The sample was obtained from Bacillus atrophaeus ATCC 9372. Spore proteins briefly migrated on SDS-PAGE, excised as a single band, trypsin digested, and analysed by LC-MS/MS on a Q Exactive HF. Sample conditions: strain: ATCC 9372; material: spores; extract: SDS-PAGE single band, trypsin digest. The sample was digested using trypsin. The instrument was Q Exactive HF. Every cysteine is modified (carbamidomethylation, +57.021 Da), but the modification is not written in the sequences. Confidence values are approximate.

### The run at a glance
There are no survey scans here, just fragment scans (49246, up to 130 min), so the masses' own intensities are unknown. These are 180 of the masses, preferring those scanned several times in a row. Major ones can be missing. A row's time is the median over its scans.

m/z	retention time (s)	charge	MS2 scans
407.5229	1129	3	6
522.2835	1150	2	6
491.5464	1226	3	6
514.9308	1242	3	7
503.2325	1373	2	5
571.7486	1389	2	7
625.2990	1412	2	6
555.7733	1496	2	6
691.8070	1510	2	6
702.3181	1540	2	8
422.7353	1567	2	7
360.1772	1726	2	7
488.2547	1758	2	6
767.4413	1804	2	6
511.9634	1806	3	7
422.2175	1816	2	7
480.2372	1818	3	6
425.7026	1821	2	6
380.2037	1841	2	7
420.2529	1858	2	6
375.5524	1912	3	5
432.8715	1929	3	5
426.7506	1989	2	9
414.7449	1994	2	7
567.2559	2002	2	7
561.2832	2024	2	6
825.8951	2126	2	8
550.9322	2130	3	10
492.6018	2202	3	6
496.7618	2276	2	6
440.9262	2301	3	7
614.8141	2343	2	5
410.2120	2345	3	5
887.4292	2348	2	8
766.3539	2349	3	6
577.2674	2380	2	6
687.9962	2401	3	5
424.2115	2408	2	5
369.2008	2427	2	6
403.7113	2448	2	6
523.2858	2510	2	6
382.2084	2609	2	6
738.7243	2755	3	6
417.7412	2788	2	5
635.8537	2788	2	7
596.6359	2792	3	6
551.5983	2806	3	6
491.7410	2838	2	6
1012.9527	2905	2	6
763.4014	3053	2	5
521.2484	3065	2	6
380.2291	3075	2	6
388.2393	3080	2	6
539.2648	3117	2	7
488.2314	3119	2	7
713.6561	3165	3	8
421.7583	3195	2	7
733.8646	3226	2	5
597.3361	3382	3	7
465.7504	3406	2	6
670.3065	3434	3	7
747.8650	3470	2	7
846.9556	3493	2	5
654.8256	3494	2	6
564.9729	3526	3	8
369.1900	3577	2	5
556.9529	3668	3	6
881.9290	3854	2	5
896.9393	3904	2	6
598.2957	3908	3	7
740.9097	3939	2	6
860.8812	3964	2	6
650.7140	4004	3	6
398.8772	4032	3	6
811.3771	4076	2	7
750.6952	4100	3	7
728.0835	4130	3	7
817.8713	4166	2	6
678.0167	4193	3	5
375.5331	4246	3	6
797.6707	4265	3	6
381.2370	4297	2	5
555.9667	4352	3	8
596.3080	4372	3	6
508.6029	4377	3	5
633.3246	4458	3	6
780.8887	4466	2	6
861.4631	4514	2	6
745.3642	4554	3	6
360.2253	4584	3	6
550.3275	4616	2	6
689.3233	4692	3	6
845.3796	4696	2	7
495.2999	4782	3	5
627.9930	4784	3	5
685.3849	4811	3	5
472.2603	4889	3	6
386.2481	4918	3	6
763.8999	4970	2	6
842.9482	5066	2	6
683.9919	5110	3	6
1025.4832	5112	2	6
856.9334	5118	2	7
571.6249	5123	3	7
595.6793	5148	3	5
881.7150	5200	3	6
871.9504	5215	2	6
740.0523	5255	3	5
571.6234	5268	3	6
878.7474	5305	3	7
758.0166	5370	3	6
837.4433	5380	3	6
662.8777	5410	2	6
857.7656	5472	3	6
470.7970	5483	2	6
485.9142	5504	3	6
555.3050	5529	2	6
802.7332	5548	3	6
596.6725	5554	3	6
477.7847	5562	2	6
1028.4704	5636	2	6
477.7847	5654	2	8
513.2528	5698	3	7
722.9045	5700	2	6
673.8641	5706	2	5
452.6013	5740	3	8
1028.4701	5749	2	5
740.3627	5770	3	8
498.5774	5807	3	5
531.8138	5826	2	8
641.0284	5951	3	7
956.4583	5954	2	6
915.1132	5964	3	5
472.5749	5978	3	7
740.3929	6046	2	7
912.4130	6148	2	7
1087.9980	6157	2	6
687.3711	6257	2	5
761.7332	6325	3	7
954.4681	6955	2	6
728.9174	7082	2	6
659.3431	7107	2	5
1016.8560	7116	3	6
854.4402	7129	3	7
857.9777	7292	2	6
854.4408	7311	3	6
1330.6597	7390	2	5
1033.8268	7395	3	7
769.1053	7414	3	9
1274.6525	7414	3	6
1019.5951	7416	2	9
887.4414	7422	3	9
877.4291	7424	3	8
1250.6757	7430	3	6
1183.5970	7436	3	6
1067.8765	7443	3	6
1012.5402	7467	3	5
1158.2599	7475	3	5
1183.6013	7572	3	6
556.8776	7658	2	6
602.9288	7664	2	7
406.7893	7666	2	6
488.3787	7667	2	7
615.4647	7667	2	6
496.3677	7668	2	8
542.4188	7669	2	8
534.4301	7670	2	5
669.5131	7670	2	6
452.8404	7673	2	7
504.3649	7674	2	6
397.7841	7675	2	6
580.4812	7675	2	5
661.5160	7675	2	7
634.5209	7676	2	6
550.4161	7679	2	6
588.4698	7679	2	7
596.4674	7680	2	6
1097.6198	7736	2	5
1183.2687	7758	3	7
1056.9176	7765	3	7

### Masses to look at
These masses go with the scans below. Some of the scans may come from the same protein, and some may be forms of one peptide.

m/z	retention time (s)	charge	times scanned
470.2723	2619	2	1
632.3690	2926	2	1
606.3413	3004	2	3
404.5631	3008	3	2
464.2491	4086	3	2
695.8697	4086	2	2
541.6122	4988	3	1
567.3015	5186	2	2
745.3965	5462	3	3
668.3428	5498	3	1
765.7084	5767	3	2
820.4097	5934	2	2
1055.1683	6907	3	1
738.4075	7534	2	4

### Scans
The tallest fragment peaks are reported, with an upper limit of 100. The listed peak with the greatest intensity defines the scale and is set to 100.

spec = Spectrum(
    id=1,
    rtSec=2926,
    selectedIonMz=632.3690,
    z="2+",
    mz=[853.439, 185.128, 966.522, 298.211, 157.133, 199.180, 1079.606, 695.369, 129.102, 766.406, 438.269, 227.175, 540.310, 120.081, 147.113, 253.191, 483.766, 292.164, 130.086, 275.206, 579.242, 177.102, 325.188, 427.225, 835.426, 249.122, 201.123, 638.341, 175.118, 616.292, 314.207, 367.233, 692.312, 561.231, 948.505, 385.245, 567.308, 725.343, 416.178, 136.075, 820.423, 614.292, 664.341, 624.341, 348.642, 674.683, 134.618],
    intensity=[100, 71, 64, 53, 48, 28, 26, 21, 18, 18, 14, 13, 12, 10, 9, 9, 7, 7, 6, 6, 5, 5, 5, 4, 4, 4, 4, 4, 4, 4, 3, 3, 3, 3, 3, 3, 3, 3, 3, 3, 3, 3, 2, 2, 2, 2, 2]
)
What each peak is: 147.113 [y1 +K], 275.206 [y2 +K], 438.269 [y3 +Y], 567.308 [y4 +E], 695.369 [y6 +GA], 766.406 [y7 +A], 853.439 [y8 +S], 427.225 [y8++], 966.522 [y9 +I], 483.766 [y9++], 1079.606 [y10 +I], 540.310 [y10++], 185.128 [b2 +AI], 298.211 [b3 +I], 129.102 [y1-H2O], 130.086 [y1-NH3], 835.426 [y8-H2O], 948.505 [y9-H2O], 157.133 [a2], 199.180 [II-CO internal], 201.123 [IS internal], 227.175 [II internal], 292.164 [YK internal], 314.207 [IIS internal], 385.245 [IISA internal], 136.075 [imm(Y)]
ID: AIIISAGAEYKK
Match probability: 99%
Source protein: Thioredoxin reductase (BATR1942_15300, A0ABM5M1P7)

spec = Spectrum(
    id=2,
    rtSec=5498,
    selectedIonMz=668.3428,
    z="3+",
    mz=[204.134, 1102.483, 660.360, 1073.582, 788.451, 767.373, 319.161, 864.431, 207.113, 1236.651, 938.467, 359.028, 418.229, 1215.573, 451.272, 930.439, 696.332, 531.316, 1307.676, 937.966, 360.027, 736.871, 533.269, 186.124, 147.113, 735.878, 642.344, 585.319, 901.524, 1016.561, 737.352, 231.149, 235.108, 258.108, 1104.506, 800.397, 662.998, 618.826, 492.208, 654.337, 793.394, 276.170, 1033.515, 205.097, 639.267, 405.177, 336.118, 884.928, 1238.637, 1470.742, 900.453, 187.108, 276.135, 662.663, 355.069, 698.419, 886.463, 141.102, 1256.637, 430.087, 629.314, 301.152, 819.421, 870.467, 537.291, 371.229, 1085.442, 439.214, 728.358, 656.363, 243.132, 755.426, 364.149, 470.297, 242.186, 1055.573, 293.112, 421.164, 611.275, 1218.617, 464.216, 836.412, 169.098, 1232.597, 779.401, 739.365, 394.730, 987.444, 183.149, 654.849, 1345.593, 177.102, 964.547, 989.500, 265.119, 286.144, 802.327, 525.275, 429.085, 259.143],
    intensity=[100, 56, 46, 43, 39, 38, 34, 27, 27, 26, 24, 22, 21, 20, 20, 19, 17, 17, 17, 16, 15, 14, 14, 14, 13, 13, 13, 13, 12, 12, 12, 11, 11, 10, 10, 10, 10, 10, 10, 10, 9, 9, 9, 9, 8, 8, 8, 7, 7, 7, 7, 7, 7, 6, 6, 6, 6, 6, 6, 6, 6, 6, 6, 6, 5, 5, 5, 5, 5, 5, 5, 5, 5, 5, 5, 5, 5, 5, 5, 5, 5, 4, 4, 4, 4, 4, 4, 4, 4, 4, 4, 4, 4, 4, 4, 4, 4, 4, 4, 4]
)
What each peak is: 147.113 [y1 +K], 204.134 [y2 +G], 319.161 [y3 +D], 418.229 [y4 +V], 531.316 [y5 +I], 660.360 [y6 +E], 788.451 [y7 +K], 394.730 [y7++], 901.524 [y8 +I], 451.272 [y8++], 1016.561 [y9 +D], 1073.582 [y10 +G], 537.291 [y10++], 1236.651 [y11 +Y], 618.826 [y11++], 1307.676 [y12 +A], 654.337 [y12++], 1470.742 [y13 +Y], 735.878 [y13++], 800.397 [y14++ +E], 864.431 [y16++ +GA], 937.966 [y17++ +F], 276.170 [b2 +KF], 533.269 [b5 +GAE], 696.332 [b6 +Y], 767.373 [b7 +A], 930.439 [b8 +Y], 987.444 [b9 +G], 1102.483 [b10 +D], 1215.573 [b11 +I], 793.394 [b14++ +KEI], 900.453 [b16++ +VD], 186.124 [y2-H2O], 187.108 [y2-NH3], 301.152 [y3-H2O], 642.344 [y6-H2O], 1055.573 [y10-H2O], 1218.617 [y11-H2O], 259.143 [b2-NH3], 1085.442 [b10-NH3], 662.663 [parent-NH3+++], 177.102 [FG-CO internal], 205.097 [FG internal], 207.113 [YA-CO internal], 235.108 [YA internal], 242.186 [IK internal], 243.132 [EI internal], 258.108 [GAE internal], 265.119 [EY-CO internal], 276.135 [FGA internal], 293.112 [EY internal], 336.118 [YGD internal], 364.149 [AEY internal], 371.229 [IKE internal], 405.177 [FGAE internal], 470.297 [KEIV internal], 662.998 [parent-NH3+++ iso1], 938.467 [y17++ iso1]
ID: KFGAEYAYGDIKEIVDGK
Match probability: 99%
Source protein: Thioredoxin reductase (BATR1942_15300, A0ABM5M1P7)

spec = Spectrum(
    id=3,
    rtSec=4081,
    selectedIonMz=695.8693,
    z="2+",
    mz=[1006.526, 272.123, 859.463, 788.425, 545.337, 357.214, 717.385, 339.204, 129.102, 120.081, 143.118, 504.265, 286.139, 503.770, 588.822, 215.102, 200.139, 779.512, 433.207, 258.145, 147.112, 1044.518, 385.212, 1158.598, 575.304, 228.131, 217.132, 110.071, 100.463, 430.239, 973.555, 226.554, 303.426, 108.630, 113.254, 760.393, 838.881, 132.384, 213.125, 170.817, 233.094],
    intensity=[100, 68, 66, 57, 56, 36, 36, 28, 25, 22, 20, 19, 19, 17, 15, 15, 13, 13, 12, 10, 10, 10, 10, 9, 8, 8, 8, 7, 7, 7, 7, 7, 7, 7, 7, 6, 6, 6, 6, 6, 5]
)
What each peak is: 147.112 [y1 +K], 545.337 [y4 +IRE], 717.385 [y6 +GD], 788.425 [y7 +A], 859.463 [y8 +A], 430.239 [y8++], 1006.526 [y9 +F], 503.770 [y9++], 588.822 [y11++ +GI], 215.102 [b2 +VD], 272.123 [b3 +G], 385.212 [b4 +I], 129.102 [y1-H2O], 258.145 [y2-H2O], 357.214 [a4], 286.139 [DGI internal], 433.207 [DGIF internal], 120.081 [imm(F)]
ID: VDGIFAAGDIREK
Match probability: 99%
Source protein: Thioredoxin reductase (BATR1942_15300, A0ABM5M1P7)

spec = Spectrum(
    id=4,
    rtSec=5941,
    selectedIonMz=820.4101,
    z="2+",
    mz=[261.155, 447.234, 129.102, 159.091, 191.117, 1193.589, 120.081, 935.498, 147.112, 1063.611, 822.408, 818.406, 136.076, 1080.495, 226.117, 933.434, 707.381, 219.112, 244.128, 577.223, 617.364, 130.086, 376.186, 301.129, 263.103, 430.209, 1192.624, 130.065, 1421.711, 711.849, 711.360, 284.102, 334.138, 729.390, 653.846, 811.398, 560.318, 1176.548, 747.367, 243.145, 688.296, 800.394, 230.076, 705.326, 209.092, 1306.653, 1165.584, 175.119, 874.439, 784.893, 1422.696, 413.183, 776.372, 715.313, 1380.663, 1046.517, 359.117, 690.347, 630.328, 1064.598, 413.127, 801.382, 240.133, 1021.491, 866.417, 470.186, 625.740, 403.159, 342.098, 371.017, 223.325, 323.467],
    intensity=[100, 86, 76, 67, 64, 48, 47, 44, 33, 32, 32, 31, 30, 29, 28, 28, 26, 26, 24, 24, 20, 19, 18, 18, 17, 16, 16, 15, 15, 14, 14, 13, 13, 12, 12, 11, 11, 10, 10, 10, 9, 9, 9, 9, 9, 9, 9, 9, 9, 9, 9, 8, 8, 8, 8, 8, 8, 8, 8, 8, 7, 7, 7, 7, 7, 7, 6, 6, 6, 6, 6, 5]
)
What each peak is: 147.112 [y1 +K], 261.155 [y2 +N], 447.234 [y3 +W], 560.318 [y4 +I], 707.381 [y5 +F], 822.408 [y6 +D], 935.498 [y7 +I], 1063.611 [y8 +K], 1192.624 [y9 +E], 653.846 [y10++ +N], 1421.711 [y11 +D], 711.360 [y11++], 784.893 [y12++ +F], 219.112 [b2 +AF], 334.138 [b3 +D], 577.223 [b5 +NE], 705.326 [b6 +K], 818.406 [b7 +I], 933.434 [b8 +D], 1080.495 [b9 +F], 1193.589 [b10 +I], 690.347 [b11++ +W], 747.367 [b12++ +N], 129.102 [y1-H2O], 130.086 [y1-NH3], 243.145 [y2-H2O], 244.128 [y2-NH3], 430.209 [y3-NH3], 776.372 [y12-NH3++], 688.296 [b6-NH3], 800.394 [b7-H2O], 801.382 [b7-NH3], 1176.548 [b10-NH3], 191.117 [a2], 1165.584 [a10], 811.398 [parent-H2O++], 230.076 [DN internal], 263.103 [FD internal], 301.129 [WN internal], 359.117 [DNE internal], 376.186 [IDF internal], 120.081 [imm(F)], 159.091 [imm(W)]
ID: AFDNEKIDFIWNK
Match probability: 99%
Source protein: Thioredoxin reductase (BATR1942_15300, A0ABM5M1P7)

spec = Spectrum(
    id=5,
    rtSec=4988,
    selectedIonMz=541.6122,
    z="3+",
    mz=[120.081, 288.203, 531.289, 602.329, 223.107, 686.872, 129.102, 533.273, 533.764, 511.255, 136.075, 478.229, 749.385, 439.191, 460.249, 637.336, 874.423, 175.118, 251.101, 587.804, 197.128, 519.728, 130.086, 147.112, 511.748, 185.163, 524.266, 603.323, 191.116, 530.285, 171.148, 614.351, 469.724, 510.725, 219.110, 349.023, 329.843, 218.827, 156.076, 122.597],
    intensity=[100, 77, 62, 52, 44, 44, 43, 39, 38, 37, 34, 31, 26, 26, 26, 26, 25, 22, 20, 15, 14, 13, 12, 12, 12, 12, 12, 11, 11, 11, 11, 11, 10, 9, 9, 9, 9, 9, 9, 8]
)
What each peak is: 175.118 [y1 +R], 288.203 [y2 +I], 460.249 [y4 +GD], 531.289 [y5 +A], 602.329 [y6 +A], 749.385 [y7 +F], 874.423 [b8], 511.255 [b9++ +F], 120.081 [imm(F)]
ID: METKVDGIFAAGDIR
Match probability: 90%
Source protein: Thioredoxin reductase (BATR1942_15300, A0ABM5M1P7)

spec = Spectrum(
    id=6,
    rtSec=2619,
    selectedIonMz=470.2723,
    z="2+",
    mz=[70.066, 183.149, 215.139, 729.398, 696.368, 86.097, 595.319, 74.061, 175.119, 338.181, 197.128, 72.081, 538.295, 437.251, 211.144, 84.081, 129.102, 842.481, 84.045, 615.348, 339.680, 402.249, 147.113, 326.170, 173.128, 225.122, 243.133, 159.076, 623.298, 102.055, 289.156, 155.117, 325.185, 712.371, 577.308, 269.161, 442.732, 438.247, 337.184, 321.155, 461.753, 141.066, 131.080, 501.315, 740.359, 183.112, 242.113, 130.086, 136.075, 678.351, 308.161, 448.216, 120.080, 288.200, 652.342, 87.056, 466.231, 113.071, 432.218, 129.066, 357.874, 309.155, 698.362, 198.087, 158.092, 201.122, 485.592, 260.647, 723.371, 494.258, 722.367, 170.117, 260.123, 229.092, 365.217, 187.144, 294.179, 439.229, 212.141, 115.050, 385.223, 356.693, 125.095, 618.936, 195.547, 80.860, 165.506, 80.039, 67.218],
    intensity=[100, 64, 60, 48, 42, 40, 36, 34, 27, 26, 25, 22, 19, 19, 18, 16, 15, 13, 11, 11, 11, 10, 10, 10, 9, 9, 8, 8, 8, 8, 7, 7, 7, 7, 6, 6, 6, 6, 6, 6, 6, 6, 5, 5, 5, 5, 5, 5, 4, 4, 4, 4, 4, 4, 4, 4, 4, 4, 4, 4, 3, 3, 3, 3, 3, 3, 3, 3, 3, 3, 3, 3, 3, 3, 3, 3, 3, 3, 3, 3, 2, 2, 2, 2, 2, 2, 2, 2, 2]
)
What each peak is: none made
ID: unidentified

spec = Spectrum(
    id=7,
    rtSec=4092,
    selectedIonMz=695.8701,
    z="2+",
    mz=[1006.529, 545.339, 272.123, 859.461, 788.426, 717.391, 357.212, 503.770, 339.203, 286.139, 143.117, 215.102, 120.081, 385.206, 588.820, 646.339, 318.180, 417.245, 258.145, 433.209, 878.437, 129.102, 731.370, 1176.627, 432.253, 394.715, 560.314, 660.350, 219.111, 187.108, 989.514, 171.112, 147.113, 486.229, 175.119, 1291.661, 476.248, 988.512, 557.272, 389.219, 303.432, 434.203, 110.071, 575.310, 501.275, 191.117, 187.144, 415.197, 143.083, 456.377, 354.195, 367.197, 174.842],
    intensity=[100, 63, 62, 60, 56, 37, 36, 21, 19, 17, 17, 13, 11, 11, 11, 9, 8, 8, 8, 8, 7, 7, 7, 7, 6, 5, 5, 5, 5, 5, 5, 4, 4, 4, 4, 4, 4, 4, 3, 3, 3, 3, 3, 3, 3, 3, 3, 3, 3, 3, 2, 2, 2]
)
Same precursor as scan 3 and at about the same time. The peaks in common include scan 3's y1, y4, y6, y7, y8, y9, y9++ and y11++.
What each peak is: 147.113 [y1 +K], 432.253 [y3 +RE], 545.339 [y4 +I], 717.391 [y6 +GD], 788.426 [y7 +A], 394.715 [y7++], 859.461 [y8 +A], 1006.529 [y9 +F], 503.770 [y9++], 560.314 [y10++ +I], 1176.627 [y11 +G], 588.820 [y11++], 1291.661 [y12 +D], 646.339 [y12++], 215.102 [b2 +VD], 272.123 [b3 +G], 385.206 [b4 +I], 731.370 [b8], 129.102 [y1-H2O], 258.145 [y2-H2O], 988.512 [y9-H2O], 989.514 [y9-NH3], 367.197 [b4-H2O], 187.108 [a2], 357.212 [a4], 143.083 [AA internal], 143.117 [GI-CO internal], 171.112 [GI internal], 191.117 [FA-CO internal], 219.111 [FA internal], 286.139 [DGI internal], 318.180 [GIF internal], 389.219 [GIFA internal], 433.209 [DGIF internal], 120.081 [imm(F)]
ID: VDGIFAAGDIREK
Match probability: 99%
Source protein: Thioredoxin reductase (BATR1942_15300, A0ABM5M1P7)

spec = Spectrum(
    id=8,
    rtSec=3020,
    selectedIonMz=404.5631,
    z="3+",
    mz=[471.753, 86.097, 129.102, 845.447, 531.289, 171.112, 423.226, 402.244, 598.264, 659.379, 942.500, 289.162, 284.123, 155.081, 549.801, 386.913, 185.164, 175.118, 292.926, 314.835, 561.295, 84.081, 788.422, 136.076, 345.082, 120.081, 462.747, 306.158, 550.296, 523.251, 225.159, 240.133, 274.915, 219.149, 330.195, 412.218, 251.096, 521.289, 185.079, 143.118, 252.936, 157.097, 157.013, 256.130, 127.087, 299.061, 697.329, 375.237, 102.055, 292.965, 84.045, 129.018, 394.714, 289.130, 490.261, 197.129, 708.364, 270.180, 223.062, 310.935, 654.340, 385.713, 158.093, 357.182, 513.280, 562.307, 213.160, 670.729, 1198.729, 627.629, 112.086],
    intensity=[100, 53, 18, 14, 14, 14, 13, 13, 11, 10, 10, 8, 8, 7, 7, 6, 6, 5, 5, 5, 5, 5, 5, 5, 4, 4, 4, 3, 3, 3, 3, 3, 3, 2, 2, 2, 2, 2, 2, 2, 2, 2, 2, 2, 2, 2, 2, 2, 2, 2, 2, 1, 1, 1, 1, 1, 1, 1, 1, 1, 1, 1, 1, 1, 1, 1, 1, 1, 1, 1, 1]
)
What each peak is: 175.118 [y1 +R], 289.162 [y3 +GG], 402.244 [y4 +L], 531.289 [y5 +E], 659.379 [y6 +K], 330.195 [y6++], 788.422 [y7 +E], 394.714 [y7++], 845.447 [y8 +G], 423.226 [y8++], 942.500 [y9 +P], 471.753 [y9++], 314.835 [y9+++], 521.289 [y10++ +V], 549.801 [y11++ +G], 171.112 [b2 +IG], 270.180 [b3 +V], 158.093 [y1-NH3], 513.280 [y5-H2O], 385.713 [y7-H2O++], 462.747 [y9-H2O++], 143.118 [a2], 127.087 [PG-CO internal], 129.102 [GV-CO internal], 155.081 [PG internal], 157.097 [GV internal], 197.129 [VP internal], 284.123 [PGE internal], 412.218 [PGEK internal], 654.340 [PGEKEL internal], 84.045 [imm(E-H2O)], 84.081 [imm(K-NH3)], 86.097 [imm(L/I)], 102.055 [imm(E)], 112.086 [imm(R-NH3)]
ID: IGVPGEKELGGR
Match probability: 99%
Source protein: Thioredoxin reductase (BATR1942_15300, A0ABM5M1P7)

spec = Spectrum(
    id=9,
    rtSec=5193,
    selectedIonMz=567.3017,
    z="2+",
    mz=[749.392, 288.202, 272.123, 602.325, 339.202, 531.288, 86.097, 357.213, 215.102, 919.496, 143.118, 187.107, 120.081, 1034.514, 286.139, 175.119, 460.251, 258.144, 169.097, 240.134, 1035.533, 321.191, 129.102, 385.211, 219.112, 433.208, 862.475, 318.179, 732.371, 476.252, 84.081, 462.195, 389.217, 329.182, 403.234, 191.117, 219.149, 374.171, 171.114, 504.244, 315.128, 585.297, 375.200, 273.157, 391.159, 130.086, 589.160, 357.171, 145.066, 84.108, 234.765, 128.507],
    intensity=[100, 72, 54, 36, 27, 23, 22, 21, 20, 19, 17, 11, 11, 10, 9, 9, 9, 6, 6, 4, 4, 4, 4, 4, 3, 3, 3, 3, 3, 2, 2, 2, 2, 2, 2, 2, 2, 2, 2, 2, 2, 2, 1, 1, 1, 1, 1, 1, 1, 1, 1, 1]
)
Against scan 3, this peptide measures about 257.14 Da lighter. Shared peaks include that scan's b2, b3 and b4. Moved by the same mass: scan 3's y4 to 288.202 (y2 here), y6 to 460.251 (y4 here), y7 to 531.288 (y5 here), y8 to 602.325 (y6 here), y9 to 749.392 (y7 here).
What each peak is: 175.119 [y1 +R], 288.202 [y2 +I], 460.251 [y4 +GD], 531.288 [y5 +A], 602.325 [y6 +A], 749.392 [y7 +F], 375.200 [y7++], 862.475 [y8 +I], 919.496 [y9 +G], 215.102 [b2 +VD], 272.123 [b3 +G], 385.211 [b4 +I], 732.371 [y7-NH3], 585.297 [b6-H2O], 187.107 [a2], 357.213 [a4], 143.118 [GI-CO internal], 171.114 [GI internal], 191.117 [FA-CO internal], 219.112 [FA internal], 286.139 [DGI internal], 315.128 [AAGD internal], 318.179 [GIF internal], 389.217 [GIFA internal], 403.234 [IFAA internal], 433.208 [DGIF internal], 86.097 [imm(L/I)], 120.081 [imm(F)]
ID: VDGIFAAGDIR
Match probability: 99%
Source protein: Thioredoxin reductase (BATR1942_15300, A0ABM5M1P7)

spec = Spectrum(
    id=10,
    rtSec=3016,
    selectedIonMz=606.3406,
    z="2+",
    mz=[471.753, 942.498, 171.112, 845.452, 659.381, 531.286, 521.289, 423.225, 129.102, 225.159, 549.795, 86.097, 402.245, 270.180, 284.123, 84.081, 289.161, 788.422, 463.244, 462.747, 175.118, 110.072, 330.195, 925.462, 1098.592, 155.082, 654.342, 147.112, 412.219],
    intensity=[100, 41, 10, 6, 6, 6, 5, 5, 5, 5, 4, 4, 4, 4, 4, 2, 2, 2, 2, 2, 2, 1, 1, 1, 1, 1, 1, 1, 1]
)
The same neutral mass as scan 8, in a different charge state and at about the same time. Shared peaks include that scan's y6++, y7, y8, y8++, y9, y9++, y10++ and y11++.
What each peak is: 175.118 [y1 +R], 289.161 [y3 +GG], 402.245 [y4 +L], 531.286 [y5 +E], 659.381 [y6 +K], 330.195 [y6++], 788.422 [y7 +E], 845.452 [y8 +G], 423.225 [y8++], 942.498 [y9 +P], 471.753 [y9++], 521.289 [y10++ +V], 1098.592 [y11 +G], 549.795 [y11++], 171.112 [b2 +IG], 270.180 [b3 +V], 925.462 [y9-NH3], 462.747 [y9-H2O++], 463.244 [y9-NH3++], 155.082 [PG internal], 284.123 [PGE internal], 412.219 [PGEK internal], 654.342 [PGEKEL internal], 84.081 [imm(K-NH3)], 86.097 [imm(L/I)]
ID: IGVPGEKELGGR
Match probability: 99%
Source protein: Thioredoxin reductase (BATR1942_15300, A0ABM5M1P7)

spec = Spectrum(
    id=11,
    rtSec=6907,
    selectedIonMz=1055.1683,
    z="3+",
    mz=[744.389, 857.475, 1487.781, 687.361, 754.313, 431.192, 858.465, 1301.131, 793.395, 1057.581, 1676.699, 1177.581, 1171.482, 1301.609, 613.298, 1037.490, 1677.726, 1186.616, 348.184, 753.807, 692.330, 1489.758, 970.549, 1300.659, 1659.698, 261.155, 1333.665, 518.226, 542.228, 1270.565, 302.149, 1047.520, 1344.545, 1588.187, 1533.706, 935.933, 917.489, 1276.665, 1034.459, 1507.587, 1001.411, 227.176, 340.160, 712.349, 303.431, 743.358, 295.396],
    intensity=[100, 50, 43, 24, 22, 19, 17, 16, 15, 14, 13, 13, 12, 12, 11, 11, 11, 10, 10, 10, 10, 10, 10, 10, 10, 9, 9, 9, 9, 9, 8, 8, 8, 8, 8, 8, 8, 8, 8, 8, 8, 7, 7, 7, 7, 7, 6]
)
What each peak is: 261.155 [y2 +NK], 348.184 [y3 +S], 687.361 [y6 +PEL], 744.389 [y7 +G], 857.475 [y8 +L], 970.549 [y9 +I], 1057.581 [y10 +S], 1186.616 [y11 +E], 1333.665 [y12 +F], 1487.781 [y14 +PG], 712.349 [b8], 1171.482 [b12], 1270.565 [b13 +V], 1676.699 [b16 +ENY], 1659.698 [b16-NH3], 227.176 [IL internal], 302.149 [PGF internal], 340.160 [PGGQ internal], 431.192 [PGFE internal]
ID: GIPGGQMANTEDVENYPGFESILGPELSNK
Match probability: 90%
Source protein: Thioredoxin reductase (BATR1942_15300, A0ABM5M1P7)

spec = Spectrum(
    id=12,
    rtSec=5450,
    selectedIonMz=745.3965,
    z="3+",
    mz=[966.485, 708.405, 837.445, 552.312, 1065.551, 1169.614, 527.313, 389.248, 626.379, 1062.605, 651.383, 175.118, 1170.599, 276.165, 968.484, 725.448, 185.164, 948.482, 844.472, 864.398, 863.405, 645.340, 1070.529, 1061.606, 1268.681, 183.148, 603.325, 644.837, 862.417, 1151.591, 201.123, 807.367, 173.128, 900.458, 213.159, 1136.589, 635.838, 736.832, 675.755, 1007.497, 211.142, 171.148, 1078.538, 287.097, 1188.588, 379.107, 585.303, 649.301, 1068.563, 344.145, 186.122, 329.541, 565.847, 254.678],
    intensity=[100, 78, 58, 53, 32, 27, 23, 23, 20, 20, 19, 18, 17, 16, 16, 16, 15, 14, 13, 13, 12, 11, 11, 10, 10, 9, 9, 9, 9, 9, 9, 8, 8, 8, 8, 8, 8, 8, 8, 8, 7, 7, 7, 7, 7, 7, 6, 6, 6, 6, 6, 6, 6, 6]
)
What each peak is: 175.118 [y1 +R], 276.165 [y2 +T], 389.248 [y3 +L], 552.312 [y4 +Y], 651.383 [y5 +V], 708.405 [y6 +G], 837.445 [y7 +E], 966.485 [y8 +E], 1065.551 [y9 +V], 1136.589 [y10 +A], 186.122 [b2 +GK], 527.313 [b5 +ELV], 626.379 [b6 +V], 725.448 [b7 +V], 1169.614 [b13], 585.303 [b13++], 1268.681 [b14 +V], 948.482 [y8-H2O], 1151.591 [b13-H2O], 185.164 [LV-CO internal], 213.159 [LV internal], 287.097 [GGGD internal]
ID: GKELVVVGGGDSAVEEGVYLTR
Match probability: 99%
Source protein: Thioredoxin reductase (BATR1942_15300, A0ABM5M1P7)

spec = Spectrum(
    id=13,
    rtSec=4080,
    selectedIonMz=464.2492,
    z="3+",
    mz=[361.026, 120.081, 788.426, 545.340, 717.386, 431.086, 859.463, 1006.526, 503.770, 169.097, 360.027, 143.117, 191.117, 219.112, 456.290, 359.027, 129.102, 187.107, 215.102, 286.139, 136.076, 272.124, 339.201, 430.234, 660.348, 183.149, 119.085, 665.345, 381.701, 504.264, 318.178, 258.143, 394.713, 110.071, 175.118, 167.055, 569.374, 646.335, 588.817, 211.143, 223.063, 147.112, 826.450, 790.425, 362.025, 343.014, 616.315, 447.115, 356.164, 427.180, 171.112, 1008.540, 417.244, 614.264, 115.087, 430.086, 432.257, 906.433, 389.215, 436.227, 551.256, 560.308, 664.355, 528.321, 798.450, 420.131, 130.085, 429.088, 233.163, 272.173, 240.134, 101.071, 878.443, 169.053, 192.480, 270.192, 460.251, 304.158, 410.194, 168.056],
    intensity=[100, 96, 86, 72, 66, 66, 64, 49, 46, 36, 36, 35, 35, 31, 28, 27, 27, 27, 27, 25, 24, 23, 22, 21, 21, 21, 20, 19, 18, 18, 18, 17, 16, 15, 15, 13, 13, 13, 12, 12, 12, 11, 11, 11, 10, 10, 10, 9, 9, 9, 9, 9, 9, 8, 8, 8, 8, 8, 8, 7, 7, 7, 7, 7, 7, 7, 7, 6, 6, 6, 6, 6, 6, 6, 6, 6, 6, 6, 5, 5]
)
Same neutral mass as scan 7, in a different charge state and at about the same time. Recurring here: that scan's y7, y7++, y8, y9, y9++, y10++, y11++ and y12++.
What each peak is: 147.112 [y1 +K], 432.257 [y3 +RE], 545.340 [y4 +I], 717.386 [y6 +GD], 788.426 [y7 +A], 394.713 [y7++], 859.463 [y8 +A], 430.234 [y8++], 1006.526 [y9 +F], 503.770 [y9++], 560.308 [y10++ +I], 588.817 [y11++ +G], 646.335 [y12++ +D], 215.102 [b2 +VD], 272.124 [b3 +G], 129.102 [y1-H2O], 130.085 [y1-NH3], 258.143 [y2-H2O], 187.107 [a2], 143.117 [GI-CO internal], 171.112 [GI internal], 191.117 [FA-CO internal], 219.112 [FA internal], 270.192 [IR internal], 286.139 [DGI internal], 318.178 [GIF internal], 389.215 [GIFA internal], 120.081 [imm(F)]
ID: VDGIFAAGDIREK
Match probability: 99%
Source protein: Thioredoxin reductase (BATR1942_15300, A0ABM5M1P7)

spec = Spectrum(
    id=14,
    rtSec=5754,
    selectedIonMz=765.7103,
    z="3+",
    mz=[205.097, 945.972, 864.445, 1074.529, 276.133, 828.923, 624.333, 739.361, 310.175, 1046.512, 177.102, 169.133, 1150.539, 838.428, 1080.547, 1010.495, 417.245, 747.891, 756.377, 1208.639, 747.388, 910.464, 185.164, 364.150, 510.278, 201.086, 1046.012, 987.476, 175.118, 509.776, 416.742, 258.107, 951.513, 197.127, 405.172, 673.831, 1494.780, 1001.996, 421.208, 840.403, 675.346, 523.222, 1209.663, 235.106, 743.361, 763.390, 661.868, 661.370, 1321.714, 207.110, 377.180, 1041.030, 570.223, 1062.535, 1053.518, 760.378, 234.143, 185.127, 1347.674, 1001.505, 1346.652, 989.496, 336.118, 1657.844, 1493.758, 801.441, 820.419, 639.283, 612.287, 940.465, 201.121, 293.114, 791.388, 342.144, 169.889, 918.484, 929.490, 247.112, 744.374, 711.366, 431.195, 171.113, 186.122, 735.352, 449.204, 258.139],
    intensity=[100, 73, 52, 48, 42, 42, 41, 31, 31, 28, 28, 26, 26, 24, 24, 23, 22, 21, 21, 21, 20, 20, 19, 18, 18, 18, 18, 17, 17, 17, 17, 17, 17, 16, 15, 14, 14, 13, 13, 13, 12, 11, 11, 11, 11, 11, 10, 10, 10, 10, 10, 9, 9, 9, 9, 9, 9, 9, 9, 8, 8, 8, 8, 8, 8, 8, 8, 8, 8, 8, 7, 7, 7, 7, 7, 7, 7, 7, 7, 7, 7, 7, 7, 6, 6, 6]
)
What each peak is: 310.175 [y2 +YK], 624.333 [y5 +GKE], 739.361 [y6 +D], 838.428 [y7 +V], 951.513 [y8 +I], 1080.547 [y9 +E], 1208.639 [y10 +K], 1321.714 [y11 +I], 661.370 [y11++], 1493.758 [y13 +GD], 747.388 [y13++], 828.923 [y14++ +Y], 864.445 [y15++ +A], 945.972 [y16++ +Y], 1010.495 [y17++ +E], 1046.012 [y18++ +A], 1074.529 [y19++ +G], 205.097 [b2 +FG], 276.133 [b3 +A], 405.172 [b4 +E], 639.283 [b6 +YA], 421.208 [y3-H2O], 820.419 [y7-H2O], 1062.535 [y9-H2O], 1001.505 [y17-H2O++], 1001.996 [y17-NH3++], 177.102 [a2], 377.180 [a4], 186.122 [GK internal], 201.086 [AE internal], 207.110 [YA-CO internal], 235.106 [YA internal], 258.107 [GAE internal], 293.114 [EY internal], 336.118 [YGD internal], 364.150 [AEY internal], 449.204 [YGDI internal], 661.868 [y11++ iso1], 747.891 [y13++ iso1], 1046.512 [y18++ iso1]
ID: FGAEYAYGDIKEIVDGKEYK
Match probability: 99%
Source protein: Thioredoxin reductase (BATR1942_15300, A0ABM5M1P7)

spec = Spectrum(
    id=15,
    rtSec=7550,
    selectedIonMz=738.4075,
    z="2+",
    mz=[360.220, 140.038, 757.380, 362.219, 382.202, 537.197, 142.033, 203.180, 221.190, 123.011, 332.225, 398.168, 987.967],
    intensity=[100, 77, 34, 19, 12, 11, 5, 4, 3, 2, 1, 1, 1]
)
What each peak is: none made
ID: no peptide assigned

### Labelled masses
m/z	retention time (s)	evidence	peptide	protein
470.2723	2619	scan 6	no label	-
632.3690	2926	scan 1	AIIISAGAEYKK	Thioredoxin reductase (A0ABM5M1P7)
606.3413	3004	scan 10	IGVPGEKELGGR	Thioredoxin reductase (A0ABM5M1P7)
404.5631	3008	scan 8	IGVPGEKELGGR	Thioredoxin reductase (A0ABM5M1P7)
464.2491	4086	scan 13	VDGIFAAGDIREK	Thioredoxin reductase (A0ABM5M1P7)
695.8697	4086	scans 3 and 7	VDGIFAAGDIREK	Thioredoxin reductase (A0ABM5M1P7)
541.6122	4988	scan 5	METKVDGIFAAGDIR	Thioredoxin reductase (A0ABM5M1P7)
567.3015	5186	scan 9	VDGIFAAGDIR	Thioredoxin reductase (A0ABM5M1P7)
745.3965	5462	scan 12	GKELVVVGGGDSAVEEGVYLTR	Thioredoxin reductase (A0ABM5M1P7)
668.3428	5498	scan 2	KFGAEYAYGDIKEIVDGK	Thioredoxin reductase (A0ABM5M1P7)
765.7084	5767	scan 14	FGAEYAYGDIKEIVDGKEYK	Thioredoxin reductase (A0ABM5M1P7)
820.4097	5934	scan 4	AFDNEKIDFIWNK	Thioredoxin reductase (A0ABM5M1P7)
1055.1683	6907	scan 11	GIPGGQMANTEDVENYPGFESILGPELSNK	Thioredoxin reductase (A0ABM5M1P7)
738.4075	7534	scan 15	no label	-

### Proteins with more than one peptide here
- Scans 1, 2, 3, 4, 5, 7, 8, 9, 10, 11, 12, 13 and 14: 10 peptides of Thioredoxin reductase (BATR1942_15300, A0ABM5M1P7). These scans cover residues 38-67, 74-94, 107-130, 145-166, 190-202 and 266-282 of its 316 residues.